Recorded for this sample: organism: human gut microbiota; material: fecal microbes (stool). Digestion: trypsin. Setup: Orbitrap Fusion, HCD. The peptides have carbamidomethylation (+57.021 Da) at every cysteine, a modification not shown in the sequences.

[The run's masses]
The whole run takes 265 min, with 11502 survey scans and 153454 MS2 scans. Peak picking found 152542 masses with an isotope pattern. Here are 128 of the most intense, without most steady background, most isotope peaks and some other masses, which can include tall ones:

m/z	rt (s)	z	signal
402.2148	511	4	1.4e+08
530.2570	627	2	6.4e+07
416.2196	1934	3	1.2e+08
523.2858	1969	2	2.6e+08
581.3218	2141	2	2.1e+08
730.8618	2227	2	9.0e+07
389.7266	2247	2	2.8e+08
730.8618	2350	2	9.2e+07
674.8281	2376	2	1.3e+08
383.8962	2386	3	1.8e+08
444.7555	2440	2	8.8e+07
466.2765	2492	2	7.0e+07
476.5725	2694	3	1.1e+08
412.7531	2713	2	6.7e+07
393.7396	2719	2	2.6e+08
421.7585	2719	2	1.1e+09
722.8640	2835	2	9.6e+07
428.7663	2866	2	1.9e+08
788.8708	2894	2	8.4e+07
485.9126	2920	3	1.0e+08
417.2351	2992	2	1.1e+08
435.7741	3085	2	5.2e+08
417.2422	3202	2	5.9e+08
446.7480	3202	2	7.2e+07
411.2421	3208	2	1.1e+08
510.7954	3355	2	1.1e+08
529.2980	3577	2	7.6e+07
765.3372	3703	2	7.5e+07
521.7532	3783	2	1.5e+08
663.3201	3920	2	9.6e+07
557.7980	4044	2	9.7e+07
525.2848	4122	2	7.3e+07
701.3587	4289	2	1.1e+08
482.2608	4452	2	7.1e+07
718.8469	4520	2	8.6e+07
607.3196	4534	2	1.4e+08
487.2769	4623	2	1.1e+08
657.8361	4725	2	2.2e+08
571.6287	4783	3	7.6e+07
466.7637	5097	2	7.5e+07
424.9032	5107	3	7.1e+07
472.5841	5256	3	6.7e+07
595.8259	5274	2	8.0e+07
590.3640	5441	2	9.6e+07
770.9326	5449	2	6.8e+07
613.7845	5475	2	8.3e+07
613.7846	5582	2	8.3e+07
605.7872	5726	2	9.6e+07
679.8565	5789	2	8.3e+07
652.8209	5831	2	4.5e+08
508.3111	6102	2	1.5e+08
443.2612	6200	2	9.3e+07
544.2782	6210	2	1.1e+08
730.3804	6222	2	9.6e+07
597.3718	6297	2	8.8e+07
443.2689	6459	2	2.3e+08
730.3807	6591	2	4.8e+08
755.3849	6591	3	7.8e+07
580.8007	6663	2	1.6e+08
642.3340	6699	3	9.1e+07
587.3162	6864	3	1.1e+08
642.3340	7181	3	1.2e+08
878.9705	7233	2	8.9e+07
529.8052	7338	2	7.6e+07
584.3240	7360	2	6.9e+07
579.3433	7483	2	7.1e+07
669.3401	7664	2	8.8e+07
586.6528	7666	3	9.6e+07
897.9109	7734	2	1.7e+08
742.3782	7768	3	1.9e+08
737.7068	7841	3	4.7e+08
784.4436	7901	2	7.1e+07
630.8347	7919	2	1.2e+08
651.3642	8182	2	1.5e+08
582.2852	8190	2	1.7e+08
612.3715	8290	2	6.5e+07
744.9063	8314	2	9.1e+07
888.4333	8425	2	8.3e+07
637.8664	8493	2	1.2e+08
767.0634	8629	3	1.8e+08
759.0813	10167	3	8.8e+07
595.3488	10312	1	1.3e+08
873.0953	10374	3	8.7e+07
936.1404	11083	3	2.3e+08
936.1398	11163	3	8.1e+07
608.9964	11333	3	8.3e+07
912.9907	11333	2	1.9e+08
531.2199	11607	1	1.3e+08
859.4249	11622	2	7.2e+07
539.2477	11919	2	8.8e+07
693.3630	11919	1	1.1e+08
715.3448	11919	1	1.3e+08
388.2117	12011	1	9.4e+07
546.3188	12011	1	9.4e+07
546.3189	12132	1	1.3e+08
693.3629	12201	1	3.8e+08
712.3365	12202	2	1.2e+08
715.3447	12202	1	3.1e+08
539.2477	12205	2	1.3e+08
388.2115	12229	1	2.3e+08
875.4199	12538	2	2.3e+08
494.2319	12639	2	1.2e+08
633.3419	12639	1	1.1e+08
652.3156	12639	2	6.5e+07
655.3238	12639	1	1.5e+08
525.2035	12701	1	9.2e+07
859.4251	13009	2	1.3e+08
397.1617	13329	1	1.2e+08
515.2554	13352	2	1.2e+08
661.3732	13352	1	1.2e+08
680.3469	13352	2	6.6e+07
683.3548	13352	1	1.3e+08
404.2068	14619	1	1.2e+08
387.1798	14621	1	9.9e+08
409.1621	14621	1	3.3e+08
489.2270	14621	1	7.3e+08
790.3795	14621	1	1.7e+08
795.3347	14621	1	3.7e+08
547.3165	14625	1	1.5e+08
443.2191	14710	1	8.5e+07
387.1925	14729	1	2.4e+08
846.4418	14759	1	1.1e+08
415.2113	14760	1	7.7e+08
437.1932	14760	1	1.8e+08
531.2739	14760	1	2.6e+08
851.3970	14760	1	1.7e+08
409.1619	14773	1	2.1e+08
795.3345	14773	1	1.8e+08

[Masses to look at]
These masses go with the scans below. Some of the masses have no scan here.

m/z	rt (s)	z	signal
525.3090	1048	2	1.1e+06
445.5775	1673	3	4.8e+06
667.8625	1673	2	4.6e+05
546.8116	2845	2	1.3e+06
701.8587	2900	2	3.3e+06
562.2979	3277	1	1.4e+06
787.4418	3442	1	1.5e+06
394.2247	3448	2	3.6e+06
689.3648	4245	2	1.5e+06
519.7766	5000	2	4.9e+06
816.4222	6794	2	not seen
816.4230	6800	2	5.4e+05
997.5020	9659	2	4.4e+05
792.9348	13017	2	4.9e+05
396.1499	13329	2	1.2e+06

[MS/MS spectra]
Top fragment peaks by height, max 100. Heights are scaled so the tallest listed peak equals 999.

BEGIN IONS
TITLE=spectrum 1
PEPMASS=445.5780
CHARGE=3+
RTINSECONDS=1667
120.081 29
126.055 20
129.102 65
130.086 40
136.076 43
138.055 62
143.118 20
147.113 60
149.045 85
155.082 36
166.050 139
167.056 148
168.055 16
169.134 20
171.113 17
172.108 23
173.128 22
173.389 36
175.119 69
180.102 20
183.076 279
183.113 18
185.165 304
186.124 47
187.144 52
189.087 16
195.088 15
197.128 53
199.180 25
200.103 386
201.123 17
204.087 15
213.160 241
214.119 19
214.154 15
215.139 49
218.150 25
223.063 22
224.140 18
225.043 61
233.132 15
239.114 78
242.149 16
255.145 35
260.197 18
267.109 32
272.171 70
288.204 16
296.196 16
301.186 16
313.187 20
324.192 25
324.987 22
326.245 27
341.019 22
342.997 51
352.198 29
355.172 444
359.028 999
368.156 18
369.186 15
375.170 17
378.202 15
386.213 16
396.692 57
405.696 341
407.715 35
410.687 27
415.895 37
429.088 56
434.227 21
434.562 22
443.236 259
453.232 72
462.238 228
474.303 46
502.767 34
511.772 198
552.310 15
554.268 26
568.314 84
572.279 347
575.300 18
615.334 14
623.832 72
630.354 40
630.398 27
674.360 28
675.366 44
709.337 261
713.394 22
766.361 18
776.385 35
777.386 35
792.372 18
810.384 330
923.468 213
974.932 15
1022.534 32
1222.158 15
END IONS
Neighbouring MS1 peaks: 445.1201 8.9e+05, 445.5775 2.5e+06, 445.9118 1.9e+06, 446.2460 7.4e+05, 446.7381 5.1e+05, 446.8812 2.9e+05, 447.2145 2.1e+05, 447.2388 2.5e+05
Identified fragments: 175.119 = y1 +R | 272.171 = y2 +P | 386.213 = y3 +N | 443.236 = y4 +G | 572.279 = y5 +E | 709.337 = y6 +H | 355.172 = y6++ | 810.384 = y7 +T | 405.696 = y7++ | 923.468 = y8 +L | 462.238 = y8++ | 1022.534 = y9 +V | 511.772 = y9++ | 568.314 = y10++ +I | 200.103 = b2 +AQ | 313.187 = b3 +I | 255.145 = y2-NH3 | 369.186 = y3-NH3 | 554.268 = y5-H2O | 792.372 = y7-H2O | 396.692 = y7-H2O++ | 453.232 = y8-H2O++ | 502.767 = y9-H2O++ | 623.832 = y11-NH3++ | 183.076 = b2-NH3 | 172.108 = a2 | 185.165 = IV-CO internal | 187.144 = LT-CO internal | 197.128 = LT-H2O internal | 213.160 = IV internal | 214.154 = QI-CO internal | 215.139 = LT internal | 239.114 = TH internal | 242.149 = QI internal | 267.109 = HE internal | 326.245 = IVL internal | 352.198 = LTH internal | 368.156 = THE internal
Rank 1: AQIVLTHEGNPR, 0.99

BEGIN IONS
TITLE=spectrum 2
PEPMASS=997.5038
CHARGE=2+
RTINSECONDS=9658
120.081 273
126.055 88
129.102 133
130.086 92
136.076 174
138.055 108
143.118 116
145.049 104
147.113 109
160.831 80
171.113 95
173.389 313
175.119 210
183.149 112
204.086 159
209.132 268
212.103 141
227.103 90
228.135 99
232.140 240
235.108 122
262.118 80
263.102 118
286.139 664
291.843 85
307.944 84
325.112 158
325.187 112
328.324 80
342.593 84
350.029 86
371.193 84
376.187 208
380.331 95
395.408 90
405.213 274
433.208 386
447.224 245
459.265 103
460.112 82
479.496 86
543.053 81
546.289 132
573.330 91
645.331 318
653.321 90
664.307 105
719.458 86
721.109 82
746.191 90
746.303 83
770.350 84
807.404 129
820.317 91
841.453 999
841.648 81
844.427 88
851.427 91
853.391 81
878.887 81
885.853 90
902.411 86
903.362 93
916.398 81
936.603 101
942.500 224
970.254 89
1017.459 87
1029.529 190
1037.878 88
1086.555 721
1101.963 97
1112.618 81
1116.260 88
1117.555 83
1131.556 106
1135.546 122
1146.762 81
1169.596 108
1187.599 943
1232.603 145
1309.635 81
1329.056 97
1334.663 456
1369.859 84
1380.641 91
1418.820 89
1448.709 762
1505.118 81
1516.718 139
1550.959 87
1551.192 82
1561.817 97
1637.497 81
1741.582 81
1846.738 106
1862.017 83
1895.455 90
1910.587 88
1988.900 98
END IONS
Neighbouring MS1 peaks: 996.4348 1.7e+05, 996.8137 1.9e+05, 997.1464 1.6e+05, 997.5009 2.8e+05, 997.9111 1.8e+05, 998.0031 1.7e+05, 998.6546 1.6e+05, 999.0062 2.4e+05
Identified fragments: 175.119 = y1 +R | 232.140 = y2 +G | 459.265 = y4 +NI | 645.331 = y6 +GE | 841.453 = y8 +PV | 942.500 = y9 +T | 1029.529 = y10 +S | 1086.555 = y11 +G | 1187.599 = y12 +T | 1334.663 = y13 +F | 1448.709 = y14 +N | 171.113 = b2 +AV | 286.139 = b3 +D | 433.208 = b4 +F | 546.289 = b5 +I | 807.404 = b7 +NF | 1169.596 = y12-H2O | 1135.546 = b11-H2O | 1232.603 = b12-H2O | 143.118 = a2 | 405.213 = a4 | 228.135 = IN internal | 235.108 = DF-CO internal | 262.118 = NF internal | 263.102 = DF internal | 376.187 = DFI internal | 120.081 = F immonium
Rank 1: AVDFINFTGSTPVGENIGR, 0.99

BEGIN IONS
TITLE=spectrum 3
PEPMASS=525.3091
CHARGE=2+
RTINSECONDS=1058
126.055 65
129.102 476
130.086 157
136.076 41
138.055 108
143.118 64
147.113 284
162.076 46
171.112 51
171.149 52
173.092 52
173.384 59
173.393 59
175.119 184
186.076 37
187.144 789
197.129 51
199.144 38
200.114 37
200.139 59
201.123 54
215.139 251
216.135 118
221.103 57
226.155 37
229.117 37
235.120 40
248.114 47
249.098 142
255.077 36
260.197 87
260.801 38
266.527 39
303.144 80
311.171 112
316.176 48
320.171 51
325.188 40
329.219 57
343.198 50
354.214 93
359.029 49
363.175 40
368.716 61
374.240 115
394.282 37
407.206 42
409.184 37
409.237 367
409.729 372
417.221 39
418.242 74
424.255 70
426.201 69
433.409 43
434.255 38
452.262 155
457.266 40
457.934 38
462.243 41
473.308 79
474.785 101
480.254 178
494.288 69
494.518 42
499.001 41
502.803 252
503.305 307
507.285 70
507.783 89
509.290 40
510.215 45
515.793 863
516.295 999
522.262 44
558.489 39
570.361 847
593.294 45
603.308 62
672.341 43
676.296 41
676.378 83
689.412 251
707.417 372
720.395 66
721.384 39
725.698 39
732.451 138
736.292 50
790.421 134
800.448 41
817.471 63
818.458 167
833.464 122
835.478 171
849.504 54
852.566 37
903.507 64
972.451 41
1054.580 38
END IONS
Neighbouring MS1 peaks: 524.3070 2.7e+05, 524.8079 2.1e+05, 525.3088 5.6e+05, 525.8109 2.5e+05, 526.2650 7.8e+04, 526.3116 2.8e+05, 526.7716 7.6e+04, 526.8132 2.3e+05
Identified fragments: 147.113 = y1 +K | 260.197 = y2 +I | 374.240 = y3 +N | 473.308 = y4 +V | 570.361 = y5 +P | 707.417 = y6 +H | 354.214 = y6++ | 835.478 = y7 +Q | 418.242 = y7++ | 474.785 = y8++ +I | 215.139 = b2 +TI | 343.198 = b3 +Q | 480.254 = b4 +H | 676.378 = b6 +PV | 790.421 = b7 +N | 903.507 = b8 +I | 129.102 = y1-H2O | 130.086 = y1-NH3 | 818.458 = y7-NH3 | 409.729 = y7-NH3++ | 197.129 = b2-H2O | 325.188 = b3-H2O | 462.243 = b4-H2O | 187.144 = a2 | 452.262 = a4 | 235.120 = HP internal | 311.171 = PVN internal | 363.175 = QHP internal | 424.255 = PVNI internal
Rank 1: TIQHPVNIK, 0.99

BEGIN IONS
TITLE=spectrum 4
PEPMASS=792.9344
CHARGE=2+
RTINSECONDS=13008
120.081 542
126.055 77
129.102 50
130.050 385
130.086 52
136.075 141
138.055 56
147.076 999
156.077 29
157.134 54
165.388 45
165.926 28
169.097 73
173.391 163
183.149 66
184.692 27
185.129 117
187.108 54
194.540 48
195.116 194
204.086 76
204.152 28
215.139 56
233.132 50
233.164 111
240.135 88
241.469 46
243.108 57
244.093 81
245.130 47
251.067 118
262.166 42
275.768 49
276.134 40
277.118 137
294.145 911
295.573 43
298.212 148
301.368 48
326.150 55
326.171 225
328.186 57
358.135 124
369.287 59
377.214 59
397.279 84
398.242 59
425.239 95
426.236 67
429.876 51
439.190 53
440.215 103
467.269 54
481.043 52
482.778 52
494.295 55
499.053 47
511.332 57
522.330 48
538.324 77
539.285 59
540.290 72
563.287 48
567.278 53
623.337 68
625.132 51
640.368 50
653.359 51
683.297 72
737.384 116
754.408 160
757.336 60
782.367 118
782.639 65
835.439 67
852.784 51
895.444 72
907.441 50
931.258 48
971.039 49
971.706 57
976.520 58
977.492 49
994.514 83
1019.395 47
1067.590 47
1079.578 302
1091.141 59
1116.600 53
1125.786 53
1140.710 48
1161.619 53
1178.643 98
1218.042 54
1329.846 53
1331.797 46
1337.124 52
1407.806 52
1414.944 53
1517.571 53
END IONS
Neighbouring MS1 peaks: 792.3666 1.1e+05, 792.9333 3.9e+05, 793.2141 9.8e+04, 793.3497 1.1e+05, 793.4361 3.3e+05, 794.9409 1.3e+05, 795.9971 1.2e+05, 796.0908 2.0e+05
Identified fragments: 147.076 = y1 +Q | 294.145 = y2 +F | 185.129 = b2 +LA | 298.212 = b3 +L | 397.279 = b4 +V | 640.368 = b6 +NE | 754.408 = b7 +N | 1079.578 = b10 +PLD | 1178.643 = b11 +V | 130.050 = y1-NH3 | 276.134 = y2-H2O | 277.118 = y2-NH3 | 494.295 = b5-NH3 | 623.337 = b6-NH3 | 737.384 = b7-NH3 | 1161.619 = b11-NH3 | 157.134 = a2 | 369.287 = a4 | 244.093 = NE internal | 326.171 = PLD internal | 328.186 = LDV internal | 358.135 = NEN internal | 398.242 = ALVN internal | 425.239 = PLDV internal | 440.215 = NPLD internal | 538.324 = PLDVL internal | 120.081 = F immonium
Rank 1: LALVNENPLDVLFQ, 0.99

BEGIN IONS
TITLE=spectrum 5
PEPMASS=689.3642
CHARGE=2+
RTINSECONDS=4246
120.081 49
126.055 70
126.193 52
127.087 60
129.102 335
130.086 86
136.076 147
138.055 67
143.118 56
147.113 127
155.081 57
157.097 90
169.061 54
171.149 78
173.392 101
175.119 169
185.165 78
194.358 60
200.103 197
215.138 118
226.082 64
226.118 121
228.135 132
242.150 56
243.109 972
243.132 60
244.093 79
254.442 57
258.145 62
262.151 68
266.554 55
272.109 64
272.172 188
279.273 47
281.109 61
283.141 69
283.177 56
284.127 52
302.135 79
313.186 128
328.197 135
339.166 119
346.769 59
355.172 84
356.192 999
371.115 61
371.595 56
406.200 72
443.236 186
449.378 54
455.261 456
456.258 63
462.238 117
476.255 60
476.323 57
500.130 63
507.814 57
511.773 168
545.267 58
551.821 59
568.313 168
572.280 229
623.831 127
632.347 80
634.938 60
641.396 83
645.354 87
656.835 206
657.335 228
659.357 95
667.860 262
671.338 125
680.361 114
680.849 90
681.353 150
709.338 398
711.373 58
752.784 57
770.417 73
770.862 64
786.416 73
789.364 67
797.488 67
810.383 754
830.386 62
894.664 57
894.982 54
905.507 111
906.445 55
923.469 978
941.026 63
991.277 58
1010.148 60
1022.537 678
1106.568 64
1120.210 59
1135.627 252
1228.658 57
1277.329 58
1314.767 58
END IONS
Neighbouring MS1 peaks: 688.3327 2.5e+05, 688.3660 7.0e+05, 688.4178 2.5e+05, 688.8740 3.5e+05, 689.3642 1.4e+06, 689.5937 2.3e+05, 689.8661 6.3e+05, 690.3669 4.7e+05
Compared with scan 1, the neutral mass is about 43.00 Da heavier. Recurring here: that scan's y6, y6++, y7, y8, y8++, y9, y9++ and y10++. Moved by the same mass: that scan's b2 to 243.109, b3 to 356.192.
Identified fragments: 175.119 = y1 +R | 272.172 = y2 +P | 443.236 = y4 +GN | 572.280 = y5 +E | 709.338 = y6 +H | 355.172 = y6++ | 810.383 = y7 +T | 923.469 = y8 +L | 462.238 = y8++ | 1022.537 = y9 +V | 511.773 = y9++ | 1135.627 = y10 +I | 568.313 = y10++ | 632.347 = y11++ +Q | 243.109 = b2 +[Carbamyl]-AQ | 356.192 = b3 +I | 455.261 = b4 +V | 1106.568 = b10 | 906.445 = y8-NH3 | 623.831 = y11-NH3++ | 226.082 = b2-NH3 | 339.166 = b3-NH3 | 545.267 = b10-NH3++ | 328.197 = a3 | 680.361 = precursor-H2O++ | 680.849 = precursor-NH3++ | 215.138 = LT internal | 242.150 = QI internal | 681.353 = precursor-NH3++ iso1
Rank 1: [Carbamyl]-AQIVLTHEGNPR, 0.85

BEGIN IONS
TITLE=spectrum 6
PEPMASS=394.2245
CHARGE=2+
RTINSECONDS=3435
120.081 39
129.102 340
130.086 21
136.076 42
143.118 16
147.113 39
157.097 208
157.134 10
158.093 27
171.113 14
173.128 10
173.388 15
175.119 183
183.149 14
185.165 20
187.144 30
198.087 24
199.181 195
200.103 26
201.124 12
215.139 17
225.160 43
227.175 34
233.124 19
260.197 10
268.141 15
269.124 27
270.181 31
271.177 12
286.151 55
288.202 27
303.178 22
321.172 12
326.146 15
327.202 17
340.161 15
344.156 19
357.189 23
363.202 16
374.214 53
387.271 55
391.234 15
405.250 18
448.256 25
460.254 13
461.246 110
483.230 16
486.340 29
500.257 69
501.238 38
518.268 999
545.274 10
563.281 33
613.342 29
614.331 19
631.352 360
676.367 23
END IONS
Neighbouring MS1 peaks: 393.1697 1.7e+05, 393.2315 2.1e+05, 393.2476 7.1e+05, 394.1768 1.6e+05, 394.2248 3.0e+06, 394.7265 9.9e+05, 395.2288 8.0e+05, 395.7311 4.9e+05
Identified fragments: 175.119 = y1 +R | 303.178 = y2 +Q | 374.214 = y3 +A | 461.246 = y4 +S | 518.268 = y5 +G | 631.352 = y6 +I | 157.097 = b1 +[Carbamyl]-L | 270.181 = b2 +I | 327.202 = b3 +G | 158.093 = y1-NH3 | 286.151 = y2-NH3 | 357.189 = y3-NH3 | 500.257 = y5-H2O | 501.238 = y5-NH3 | 614.331 = y6-NH3 | 129.102 = a1 | 143.118 = IG-CO internal | 171.113 = IG internal | 200.103 = AQ internal | 344.156 = GSAQ internal
Rank 1: [Carbamyl]-LIGSAQR, 0.85

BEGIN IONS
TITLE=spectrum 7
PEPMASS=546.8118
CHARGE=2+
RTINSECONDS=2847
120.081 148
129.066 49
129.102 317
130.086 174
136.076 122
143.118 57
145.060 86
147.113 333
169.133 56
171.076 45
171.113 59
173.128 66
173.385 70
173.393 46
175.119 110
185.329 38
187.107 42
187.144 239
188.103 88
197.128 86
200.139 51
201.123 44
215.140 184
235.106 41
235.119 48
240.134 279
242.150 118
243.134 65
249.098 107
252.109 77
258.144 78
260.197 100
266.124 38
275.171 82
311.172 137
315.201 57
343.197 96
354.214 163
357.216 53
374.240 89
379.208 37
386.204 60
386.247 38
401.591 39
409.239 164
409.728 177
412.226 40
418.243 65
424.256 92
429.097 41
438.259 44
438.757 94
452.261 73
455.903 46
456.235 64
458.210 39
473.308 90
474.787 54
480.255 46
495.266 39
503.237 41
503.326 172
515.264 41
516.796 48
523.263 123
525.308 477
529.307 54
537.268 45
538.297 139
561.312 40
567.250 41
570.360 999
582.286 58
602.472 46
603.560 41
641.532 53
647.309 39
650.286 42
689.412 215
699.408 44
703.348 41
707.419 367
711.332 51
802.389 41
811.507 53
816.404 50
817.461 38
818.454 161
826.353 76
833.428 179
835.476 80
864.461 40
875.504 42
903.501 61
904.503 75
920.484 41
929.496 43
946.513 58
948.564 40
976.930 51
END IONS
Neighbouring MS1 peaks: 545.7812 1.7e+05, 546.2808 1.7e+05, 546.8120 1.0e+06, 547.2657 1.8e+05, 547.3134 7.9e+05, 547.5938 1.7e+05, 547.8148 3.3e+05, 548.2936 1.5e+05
Relative to scan 3, the neutral mass is about 43.01 Da heavier. Recurring here: scan 3's y3, y4, y5, y6, y6++, y7, y7++ and y8++. Shifted by that mass: scan 3's b2 to 258.144, b3 to 386.204, b4 to 523.263, b7 to 833.428, b8 to 946.513.
Identified fragments: 147.113 = y1 +K | 260.197 = y2 +I | 374.240 = y3 +N | 473.308 = y4 +V | 570.360 = y5 +P | 707.419 = y6 +H | 354.214 = y6++ | 835.476 = y7 +Q | 418.243 = y7++ | 948.564 = y8 +I | 474.787 = y8++ | 145.060 = b1 +[Carbamyl]-T | 258.144 = b2 +I | 386.204 = b3 +Q | 523.263 = b4 +H | 833.428 = b7 +PVN | 946.513 = b8 +I | 129.102 = y1-H2O | 130.086 = y1-NH3 | 357.216 = y3-NH3 | 818.454 = y7-NH3 | 409.728 = y7-NH3++ | 240.134 = b2-H2O | 816.404 = b7-NH3 | 495.266 = a4 | 538.297 = precursor-NH3++ | 169.133 = PV-CO internal | 197.128 = PV internal | 235.119 = HP internal | 242.150 = IQ internal | 266.124 = QH internal | 311.172 = PVN internal | 379.208 = IQH internal | 424.256 = PVNI internal
Rank 1: [Carbamyl]-TIQHPVNIK, 0.90

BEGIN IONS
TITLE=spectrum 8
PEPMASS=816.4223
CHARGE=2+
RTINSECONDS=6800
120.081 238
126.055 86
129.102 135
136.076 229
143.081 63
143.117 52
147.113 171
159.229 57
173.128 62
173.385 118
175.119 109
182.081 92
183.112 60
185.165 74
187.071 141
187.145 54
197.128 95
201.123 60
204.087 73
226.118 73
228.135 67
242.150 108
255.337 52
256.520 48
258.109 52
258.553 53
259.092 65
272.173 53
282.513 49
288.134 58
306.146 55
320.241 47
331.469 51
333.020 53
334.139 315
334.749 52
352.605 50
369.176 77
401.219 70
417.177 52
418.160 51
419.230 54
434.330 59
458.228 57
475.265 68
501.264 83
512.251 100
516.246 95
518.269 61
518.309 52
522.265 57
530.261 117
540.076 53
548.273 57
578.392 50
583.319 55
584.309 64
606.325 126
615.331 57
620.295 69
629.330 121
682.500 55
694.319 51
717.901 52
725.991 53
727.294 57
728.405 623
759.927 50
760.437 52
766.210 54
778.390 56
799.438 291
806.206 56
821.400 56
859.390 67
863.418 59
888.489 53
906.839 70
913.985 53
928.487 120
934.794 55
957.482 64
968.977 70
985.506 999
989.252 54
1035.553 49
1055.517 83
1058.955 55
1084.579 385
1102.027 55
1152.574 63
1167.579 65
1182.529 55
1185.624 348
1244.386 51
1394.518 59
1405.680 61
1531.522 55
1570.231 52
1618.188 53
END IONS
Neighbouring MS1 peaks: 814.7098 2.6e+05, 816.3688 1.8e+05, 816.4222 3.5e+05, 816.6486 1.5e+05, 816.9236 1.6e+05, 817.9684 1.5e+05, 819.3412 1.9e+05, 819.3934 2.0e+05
Identified fragments: 175.119 = y1 +R | 475.265 = y4 +TAQ | 728.405 = y7 +PGV | 799.438 = y8 +A | 928.487 = y9 +E | 985.506 = y10 +G | 1084.579 = y11 +V | 1185.624 = y12 +T | 187.071 = b2 +EG | 334.139 = b3 +F | 548.273 = b5 +LT | 584.309 = y12-H2O++ | 530.261 = b5-H2O | 629.330 = b6-H2O | 306.146 = a3 | 173.128 = TV-CO internal | 183.112 = TV-H2O internal | 201.123 = TV internal | 226.118 = APG internal | 258.109 = GEA internal | 419.230 = GFLT internal | 120.081 = F immonium
Rank 1: EGFLTVGEAPGVTAQR, 0.99

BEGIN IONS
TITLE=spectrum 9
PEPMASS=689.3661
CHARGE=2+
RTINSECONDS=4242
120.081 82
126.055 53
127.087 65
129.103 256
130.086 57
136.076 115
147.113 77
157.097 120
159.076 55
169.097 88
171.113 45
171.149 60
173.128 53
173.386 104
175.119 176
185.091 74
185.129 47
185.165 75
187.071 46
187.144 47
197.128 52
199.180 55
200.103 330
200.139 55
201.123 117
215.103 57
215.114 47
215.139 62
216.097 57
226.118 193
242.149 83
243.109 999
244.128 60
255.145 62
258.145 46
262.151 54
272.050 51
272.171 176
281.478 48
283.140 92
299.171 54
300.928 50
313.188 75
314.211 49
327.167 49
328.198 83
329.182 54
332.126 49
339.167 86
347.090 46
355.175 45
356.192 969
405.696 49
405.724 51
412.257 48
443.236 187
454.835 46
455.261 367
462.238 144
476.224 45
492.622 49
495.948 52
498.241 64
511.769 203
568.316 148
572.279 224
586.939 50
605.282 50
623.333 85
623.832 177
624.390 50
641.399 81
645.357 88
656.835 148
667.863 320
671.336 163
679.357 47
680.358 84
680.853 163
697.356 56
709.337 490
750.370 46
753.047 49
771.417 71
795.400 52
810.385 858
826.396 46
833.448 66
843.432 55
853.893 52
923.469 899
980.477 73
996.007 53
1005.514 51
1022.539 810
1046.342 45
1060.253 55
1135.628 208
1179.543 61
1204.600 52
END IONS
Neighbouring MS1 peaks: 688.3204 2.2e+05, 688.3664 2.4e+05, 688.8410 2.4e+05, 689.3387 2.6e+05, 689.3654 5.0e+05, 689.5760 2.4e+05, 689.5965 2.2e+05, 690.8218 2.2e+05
The same precursor as scan 5 and at about the same time. Shared peaks include scan 5's y6++, y7, y8, y8++, y9, y9++, y10 and y10++.
Identified fragments: 175.119 = y1 +R | 272.171 = y2 +P | 443.236 = y4 +GN | 572.279 = y5 +E | 709.337 = y6 +H | 355.175 = y6++ | 810.385 = y7 +T | 405.696 = y7++ | 923.469 = y8 +L | 462.238 = y8++ | 1022.539 = y9 +V | 511.769 = y9++ | 1135.628 = y10 +I | 568.316 = y10++ | 243.109 = b2 +[Carbamyl]-AQ | 356.192 = b3 +I | 455.261 = b4 +V | 255.145 = y2-NH3 | 1005.514 = y9-NH3 | 623.333 = y11-H2O++ | 623.832 = y11-NH3++ | 339.167 = b3-NH3 | 215.114 = a2 | 328.198 = a3 | 680.358 = precursor-H2O++ | 680.853 = precursor-NH3++ | 159.076 = EG-CO internal | 187.071 = EG internal | 187.144 = LT-CO internal | 197.128 = LT-H2O internal | 215.139 = LT internal | 242.149 = QI internal
Rank 1: [Carbamyl]-AQIVLTHEGNPR, 0.90

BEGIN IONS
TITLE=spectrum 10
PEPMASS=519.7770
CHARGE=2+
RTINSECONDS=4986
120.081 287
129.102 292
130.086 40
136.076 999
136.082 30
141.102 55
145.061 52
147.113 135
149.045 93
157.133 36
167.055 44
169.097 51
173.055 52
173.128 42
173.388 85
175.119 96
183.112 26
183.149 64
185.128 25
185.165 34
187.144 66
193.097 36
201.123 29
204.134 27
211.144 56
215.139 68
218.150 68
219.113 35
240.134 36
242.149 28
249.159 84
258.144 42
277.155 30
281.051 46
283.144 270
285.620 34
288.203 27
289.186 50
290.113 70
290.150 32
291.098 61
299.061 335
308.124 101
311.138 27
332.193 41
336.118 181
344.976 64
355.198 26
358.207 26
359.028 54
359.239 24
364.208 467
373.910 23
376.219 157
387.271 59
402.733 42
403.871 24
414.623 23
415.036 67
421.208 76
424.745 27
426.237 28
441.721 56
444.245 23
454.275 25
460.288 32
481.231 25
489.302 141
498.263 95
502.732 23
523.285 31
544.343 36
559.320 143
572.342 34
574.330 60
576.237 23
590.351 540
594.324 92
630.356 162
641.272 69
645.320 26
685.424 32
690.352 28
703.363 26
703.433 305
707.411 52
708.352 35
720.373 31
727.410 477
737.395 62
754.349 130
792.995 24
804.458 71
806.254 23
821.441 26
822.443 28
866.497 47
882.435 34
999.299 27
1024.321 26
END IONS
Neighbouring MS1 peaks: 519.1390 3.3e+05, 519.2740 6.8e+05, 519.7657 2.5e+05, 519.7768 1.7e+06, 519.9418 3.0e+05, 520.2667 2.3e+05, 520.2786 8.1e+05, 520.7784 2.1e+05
Identified fragments: 147.113 = y1 +K | 218.150 = y2 +A | 289.186 = y3 +A | 376.219 = y4 +S | 489.302 = y5 +I | 590.351 = y6 +T | 703.433 = y7 +L | 866.497 = y8 +Y | 173.055 = b2 +DG | 336.118 = b3 +Y | 129.102 = y1-H2O | 130.086 = y1-NH3 | 201.123 = y2-NH3 | 358.207 = y4-H2O | 572.342 = y6-H2O | 685.424 = y7-H2O | 424.745 = y8-H2O++ | 645.320 = b6-H2O | 145.061 = a2 | 308.124 = a3 | 136.076 = Y immonium
Rank 1: DGYLTISAAK, 0.99
Further peaks fit a co-eluting peptide: FYPAGDVLR/2 at m/z 519.27, with 175.119 = y1 | 288.203 = y2 | 311.138 = b2 | 387.271 = y3 | 559.320 = y5 | 630.356 = y6 | 727.410 = y7

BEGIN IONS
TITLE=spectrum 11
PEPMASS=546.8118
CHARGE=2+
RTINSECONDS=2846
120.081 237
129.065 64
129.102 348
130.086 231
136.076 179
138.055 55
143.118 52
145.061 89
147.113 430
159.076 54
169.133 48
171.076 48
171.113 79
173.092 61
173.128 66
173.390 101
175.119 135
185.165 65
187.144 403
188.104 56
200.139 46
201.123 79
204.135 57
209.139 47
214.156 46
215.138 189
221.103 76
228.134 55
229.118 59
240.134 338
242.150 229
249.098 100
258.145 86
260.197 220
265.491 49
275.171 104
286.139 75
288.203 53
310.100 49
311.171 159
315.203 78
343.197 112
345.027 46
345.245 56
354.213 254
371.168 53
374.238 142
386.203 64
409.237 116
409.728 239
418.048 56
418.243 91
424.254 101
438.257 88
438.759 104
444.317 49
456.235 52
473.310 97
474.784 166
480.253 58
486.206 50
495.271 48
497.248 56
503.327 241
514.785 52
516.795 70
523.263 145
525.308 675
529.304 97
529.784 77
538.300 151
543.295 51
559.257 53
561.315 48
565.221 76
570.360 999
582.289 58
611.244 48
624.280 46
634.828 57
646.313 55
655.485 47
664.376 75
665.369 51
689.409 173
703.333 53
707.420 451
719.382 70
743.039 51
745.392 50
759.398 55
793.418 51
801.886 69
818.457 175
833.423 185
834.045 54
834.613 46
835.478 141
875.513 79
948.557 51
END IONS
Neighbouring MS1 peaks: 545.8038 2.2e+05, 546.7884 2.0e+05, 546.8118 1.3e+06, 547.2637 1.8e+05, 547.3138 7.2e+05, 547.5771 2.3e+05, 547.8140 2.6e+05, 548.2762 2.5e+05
Same precursor as scan 7 and at about the same time. Shared peaks include that scan's y4, y5, y6, y6++, y7, y7++, y8 and y8++.
Identified fragments: 147.113 = y1 +K | 260.197 = y2 +I | 374.238 = y3 +N | 473.310 = y4 +V | 570.360 = y5 +P | 707.420 = y6 +H | 354.213 = y6++ | 835.478 = y7 +Q | 418.243 = y7++ | 948.557 = y8 +I | 474.784 = y8++ | 145.061 = b1 +[Carbamyl]-T | 258.145 = b2 +I | 386.203 = b3 +Q | 523.263 = b4 +H | 719.382 = b6 +PV | 833.423 = b7 +N | 129.102 = y1-H2O | 130.086 = y1-NH3 | 818.457 = y7-NH3 | 409.728 = y7-NH3++ | 240.134 = b2-H2O | 538.300 = precursor-NH3++ | 200.139 = NI-CO internal | 214.156 = IQ-CO internal | 228.134 = NI internal | 242.150 = IQ internal | 311.171 = PVN internal | 424.254 = PVNI internal
Rank 1: [Carbamyl]-TIQHPVNIK, 0.90

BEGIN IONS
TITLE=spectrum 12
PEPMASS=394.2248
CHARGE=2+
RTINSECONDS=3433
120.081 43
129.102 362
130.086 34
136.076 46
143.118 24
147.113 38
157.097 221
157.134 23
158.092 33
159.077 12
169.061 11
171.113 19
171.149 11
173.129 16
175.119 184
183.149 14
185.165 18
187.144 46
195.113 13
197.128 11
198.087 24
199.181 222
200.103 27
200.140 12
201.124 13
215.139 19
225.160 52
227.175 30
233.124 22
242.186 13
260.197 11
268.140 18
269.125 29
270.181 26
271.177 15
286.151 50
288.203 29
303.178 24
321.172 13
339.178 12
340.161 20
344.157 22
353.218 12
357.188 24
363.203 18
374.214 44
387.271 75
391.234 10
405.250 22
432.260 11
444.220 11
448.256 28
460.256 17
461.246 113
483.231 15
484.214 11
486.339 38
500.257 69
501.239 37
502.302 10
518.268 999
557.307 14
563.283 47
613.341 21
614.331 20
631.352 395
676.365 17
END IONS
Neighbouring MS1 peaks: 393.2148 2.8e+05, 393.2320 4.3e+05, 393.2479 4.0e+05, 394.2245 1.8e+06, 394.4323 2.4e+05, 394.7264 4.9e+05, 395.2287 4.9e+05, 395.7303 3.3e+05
The same precursor as scan 6 and at about the same time. Shared peaks include scan 6's b1, b2, y1, y2, y3, y4, y5 and y6.
Identified fragments: 175.119 = y1 +R | 303.178 = y2 +Q | 374.214 = y3 +A | 461.246 = y4 +S | 518.268 = y5 +G | 631.352 = y6 +I | 157.097 = b1 +[Carbamyl]-L | 270.181 = b2 +I | 158.092 = y1-NH3 | 286.151 = y2-NH3 | 357.188 = y3-NH3 | 444.220 = y4-NH3 | 500.257 = y5-H2O | 501.239 = y5-NH3 | 614.331 = y6-NH3 | 129.102 = a1 | 242.186 = a2 | 143.118 = IG-CO internal | 159.077 = SA internal | 171.113 = IG internal | 200.103 = AQ internal | 344.157 = GSAQ internal
Rank 1: [Carbamyl]-LIGSAQR, 0.90

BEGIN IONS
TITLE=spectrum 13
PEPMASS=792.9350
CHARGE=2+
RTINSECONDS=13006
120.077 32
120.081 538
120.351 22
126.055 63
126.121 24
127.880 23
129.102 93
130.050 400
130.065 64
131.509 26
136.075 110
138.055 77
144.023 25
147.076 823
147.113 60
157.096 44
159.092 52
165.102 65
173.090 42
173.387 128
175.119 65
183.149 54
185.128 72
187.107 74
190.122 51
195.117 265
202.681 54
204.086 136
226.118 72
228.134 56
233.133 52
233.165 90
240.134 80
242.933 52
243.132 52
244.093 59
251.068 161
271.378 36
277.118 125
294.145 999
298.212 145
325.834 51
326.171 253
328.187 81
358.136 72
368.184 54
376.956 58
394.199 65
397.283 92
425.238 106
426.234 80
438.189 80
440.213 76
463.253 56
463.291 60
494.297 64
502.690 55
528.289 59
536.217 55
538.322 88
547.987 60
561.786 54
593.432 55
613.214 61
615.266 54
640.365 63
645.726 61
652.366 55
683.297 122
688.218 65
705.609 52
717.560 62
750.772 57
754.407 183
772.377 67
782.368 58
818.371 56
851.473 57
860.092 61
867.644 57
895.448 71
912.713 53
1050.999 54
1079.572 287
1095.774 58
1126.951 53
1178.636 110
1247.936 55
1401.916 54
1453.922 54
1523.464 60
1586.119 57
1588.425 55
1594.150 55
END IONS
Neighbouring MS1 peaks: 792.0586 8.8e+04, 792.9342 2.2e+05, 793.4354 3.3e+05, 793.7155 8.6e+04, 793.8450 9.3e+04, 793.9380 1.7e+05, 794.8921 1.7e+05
The same precursor as scan 4 and at about the same time. Recurring here: scan 4's b3, b4, b6, b7, b10, b11, y1 and y2.
Identified fragments: 147.076 = y1 +Q | 294.145 = y2 +F | 185.128 = b2 +LA | 298.212 = b3 +L | 397.283 = b4 +V | 640.365 = b6 +NE | 754.407 = b7 +N | 1079.572 = b10 +PLD | 1178.636 = b11 +V | 130.050 = y1-NH3 | 277.118 = y2-NH3 | 494.297 = b5-NH3 | 244.093 = NE internal | 326.171 = PLD internal | 328.187 = LDV internal | 358.136 = NEN internal | 425.238 = PLDV internal | 440.213 = NPLD internal | 538.322 = PLDVL internal | 120.081 = F immonium
Rank 1: LALVNENPLDVLFQ, 0.99

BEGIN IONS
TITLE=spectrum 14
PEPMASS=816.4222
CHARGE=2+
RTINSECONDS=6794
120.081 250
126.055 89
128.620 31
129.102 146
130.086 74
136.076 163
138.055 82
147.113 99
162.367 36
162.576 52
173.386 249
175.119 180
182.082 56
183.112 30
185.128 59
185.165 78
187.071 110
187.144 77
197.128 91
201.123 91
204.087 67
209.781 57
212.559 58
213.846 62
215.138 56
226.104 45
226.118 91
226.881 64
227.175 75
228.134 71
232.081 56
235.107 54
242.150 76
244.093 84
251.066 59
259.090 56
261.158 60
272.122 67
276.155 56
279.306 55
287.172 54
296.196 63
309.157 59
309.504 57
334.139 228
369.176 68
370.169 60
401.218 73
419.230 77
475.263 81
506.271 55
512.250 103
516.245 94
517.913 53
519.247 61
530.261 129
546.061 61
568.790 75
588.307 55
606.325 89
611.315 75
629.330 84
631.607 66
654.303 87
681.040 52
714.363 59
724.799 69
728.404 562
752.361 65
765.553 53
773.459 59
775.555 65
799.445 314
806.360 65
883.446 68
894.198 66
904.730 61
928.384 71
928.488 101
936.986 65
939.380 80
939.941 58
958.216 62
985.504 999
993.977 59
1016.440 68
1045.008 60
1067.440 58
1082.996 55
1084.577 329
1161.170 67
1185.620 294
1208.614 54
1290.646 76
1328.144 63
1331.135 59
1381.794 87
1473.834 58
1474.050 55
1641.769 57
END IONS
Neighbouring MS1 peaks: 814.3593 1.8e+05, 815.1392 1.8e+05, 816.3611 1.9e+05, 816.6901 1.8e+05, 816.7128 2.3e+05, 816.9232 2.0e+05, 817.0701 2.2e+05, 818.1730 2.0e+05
The same precursor as scan 8 and at about the same time. Recurring here: scan 8's y1, y4, y7, y8, y9, y10, y11 and y12.
Identified fragments: 175.119 = y1 +R | 475.263 = y4 +TAQ | 728.404 = y7 +PGV | 799.445 = y8 +A | 928.488 = y9 +E | 985.504 = y10 +G | 1084.577 = y11 +V | 1185.620 = y12 +T | 187.071 = b2 +EG | 334.139 = b3 +F | 530.261 = b5-H2O | 629.330 = b6-H2O | 226.118 = APG internal | 419.230 = GFLT internal | 120.081 = F immonium
Rank 1: EGFLTVGEAPGVTAQR, 0.99

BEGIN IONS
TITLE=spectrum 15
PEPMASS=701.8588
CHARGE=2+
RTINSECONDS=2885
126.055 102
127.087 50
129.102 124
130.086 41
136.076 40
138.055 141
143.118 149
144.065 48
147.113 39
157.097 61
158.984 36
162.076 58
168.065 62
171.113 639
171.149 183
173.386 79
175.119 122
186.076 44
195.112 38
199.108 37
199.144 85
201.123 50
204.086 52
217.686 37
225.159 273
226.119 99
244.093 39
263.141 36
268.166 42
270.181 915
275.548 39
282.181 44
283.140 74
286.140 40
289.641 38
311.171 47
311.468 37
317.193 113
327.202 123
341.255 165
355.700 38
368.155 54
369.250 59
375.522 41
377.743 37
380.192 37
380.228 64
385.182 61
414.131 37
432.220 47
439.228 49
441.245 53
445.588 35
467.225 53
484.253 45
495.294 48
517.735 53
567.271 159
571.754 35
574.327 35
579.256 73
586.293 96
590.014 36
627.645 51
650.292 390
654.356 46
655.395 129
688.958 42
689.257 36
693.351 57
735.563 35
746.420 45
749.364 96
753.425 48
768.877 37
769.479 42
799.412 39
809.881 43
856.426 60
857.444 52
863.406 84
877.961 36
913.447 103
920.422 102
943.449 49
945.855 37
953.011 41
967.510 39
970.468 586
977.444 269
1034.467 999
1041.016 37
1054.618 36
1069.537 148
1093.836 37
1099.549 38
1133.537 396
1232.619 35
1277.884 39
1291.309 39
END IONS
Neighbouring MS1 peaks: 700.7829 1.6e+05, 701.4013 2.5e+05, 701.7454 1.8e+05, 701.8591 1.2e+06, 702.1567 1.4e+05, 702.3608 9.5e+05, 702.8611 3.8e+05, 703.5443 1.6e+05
Identified fragments: 175.119 = y1 +R | 317.193 = y3 +AA | 432.220 = y4 +D | 579.256 = y5 +M[Oxidation] | 650.292 = y6 +A | 749.364 = y7 +V | 863.406 = y8 +N | 920.422 = y9 +G | 977.444 = y10 +G | 1034.467 = y11 +G | 517.735 = y11++ | 1133.537 = y12 +V | 567.271 = y12++ | 171.113 = b2 +VA | 270.181 = b3 +V | 369.250 = b4 +V | 654.356 = b8 | 753.425 = b9 +V | 586.293 = y6-CH4SO | 856.426 = y9-CH4SO | 913.447 = y10-CH4SO | 970.468 = y11-CH4SO | 1069.537 = y12-CH4SO | 143.118 = a2 | 341.255 = a4 | 693.351 = precursor-NH3++ | 129.102 = VG-CO internal | 157.097 = VG internal | 171.149 = VV-CO internal | 199.144 = VV internal | 327.202 = AVVG internal
Rank 1: VAVVGGGNVAM[Oxidation]DAAR, 0.99

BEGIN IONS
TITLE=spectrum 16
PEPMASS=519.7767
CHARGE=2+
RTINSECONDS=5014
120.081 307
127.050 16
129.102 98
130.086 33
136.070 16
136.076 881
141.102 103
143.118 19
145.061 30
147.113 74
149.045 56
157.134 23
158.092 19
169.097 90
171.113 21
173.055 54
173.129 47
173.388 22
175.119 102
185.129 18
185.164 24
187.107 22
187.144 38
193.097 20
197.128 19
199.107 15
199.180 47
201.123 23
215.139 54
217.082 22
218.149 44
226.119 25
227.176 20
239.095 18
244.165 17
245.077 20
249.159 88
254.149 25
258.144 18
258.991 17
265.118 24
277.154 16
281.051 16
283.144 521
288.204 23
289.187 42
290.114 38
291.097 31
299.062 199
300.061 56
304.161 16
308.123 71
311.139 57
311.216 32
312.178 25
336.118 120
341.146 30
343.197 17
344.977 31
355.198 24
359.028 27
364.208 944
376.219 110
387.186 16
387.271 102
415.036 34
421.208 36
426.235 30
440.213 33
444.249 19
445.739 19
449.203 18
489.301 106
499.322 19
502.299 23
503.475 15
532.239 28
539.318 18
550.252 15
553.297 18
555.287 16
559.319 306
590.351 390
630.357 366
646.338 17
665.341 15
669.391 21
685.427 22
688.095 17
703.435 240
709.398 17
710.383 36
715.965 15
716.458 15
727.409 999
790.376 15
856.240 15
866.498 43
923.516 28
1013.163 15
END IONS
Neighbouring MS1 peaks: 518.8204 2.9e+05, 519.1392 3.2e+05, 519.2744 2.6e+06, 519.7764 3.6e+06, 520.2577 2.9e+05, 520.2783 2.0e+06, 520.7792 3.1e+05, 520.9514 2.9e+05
The same precursor as scan 10 and at about the same time. The peaks in common include that scan's y1, y2, y3, y4, y5, y6, y7 and y8.
Identified fragments: 147.113 = y1 +K | 218.149 = y2 +A | 289.187 = y3 +A | 376.219 = y4 +S | 489.301 = y5 +I | 590.351 = y6 +T | 703.435 = y7 +L | 866.498 = y8 +Y | 923.516 = y9 +G | 173.055 = b2 +DG | 336.118 = b3 +Y | 449.203 = b4 +L | 550.252 = b5 +T | 129.102 = y1-H2O | 130.086 = y1-NH3 | 201.123 = y2-NH3 | 685.427 = y7-H2O | 532.239 = b5-H2O | 145.061 = a2 | 308.123 = a3 | 421.208 = a4 | 343.197 = ISAA internal | 136.076 = Y immonium
Rank 1: DGYLTISAAK, 0.99
Further peaks fit a co-eluting peptide: FYPAGDVLR/2 at m/z 519.27, with 175.119 = y1 | 288.204 = y2 | 311.139 = b2 | 387.271 = y3 | 502.299 = y4 | 559.319 = y5 | 630.357 = y6 | 727.409 = y7

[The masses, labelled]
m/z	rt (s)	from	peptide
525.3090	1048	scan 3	TIQHPVNIK
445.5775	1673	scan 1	AQIVLTHEGNPR
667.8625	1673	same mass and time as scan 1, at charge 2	AQIVLTHEGNPR
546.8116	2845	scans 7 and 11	[Carbamyl]-TIQHPVNIK
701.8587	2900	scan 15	VAVVGGGNVAM[Oxidation]DAAR
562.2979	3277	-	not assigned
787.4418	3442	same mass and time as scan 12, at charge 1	[Carbamyl]-LIGSAQR
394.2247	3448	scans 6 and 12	[Carbamyl]-LIGSAQR
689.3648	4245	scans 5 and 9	[Carbamyl]-AQIVLTHEGNPR
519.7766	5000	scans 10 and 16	DGYLTISAAK
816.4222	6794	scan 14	EGFLTVGEAPGVTAQR
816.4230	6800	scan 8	EGFLTVGEAPGVTAQR
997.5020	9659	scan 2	AVDFINFTGSTPVGENIGR
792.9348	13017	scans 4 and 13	LALVNENPLDVLFQ
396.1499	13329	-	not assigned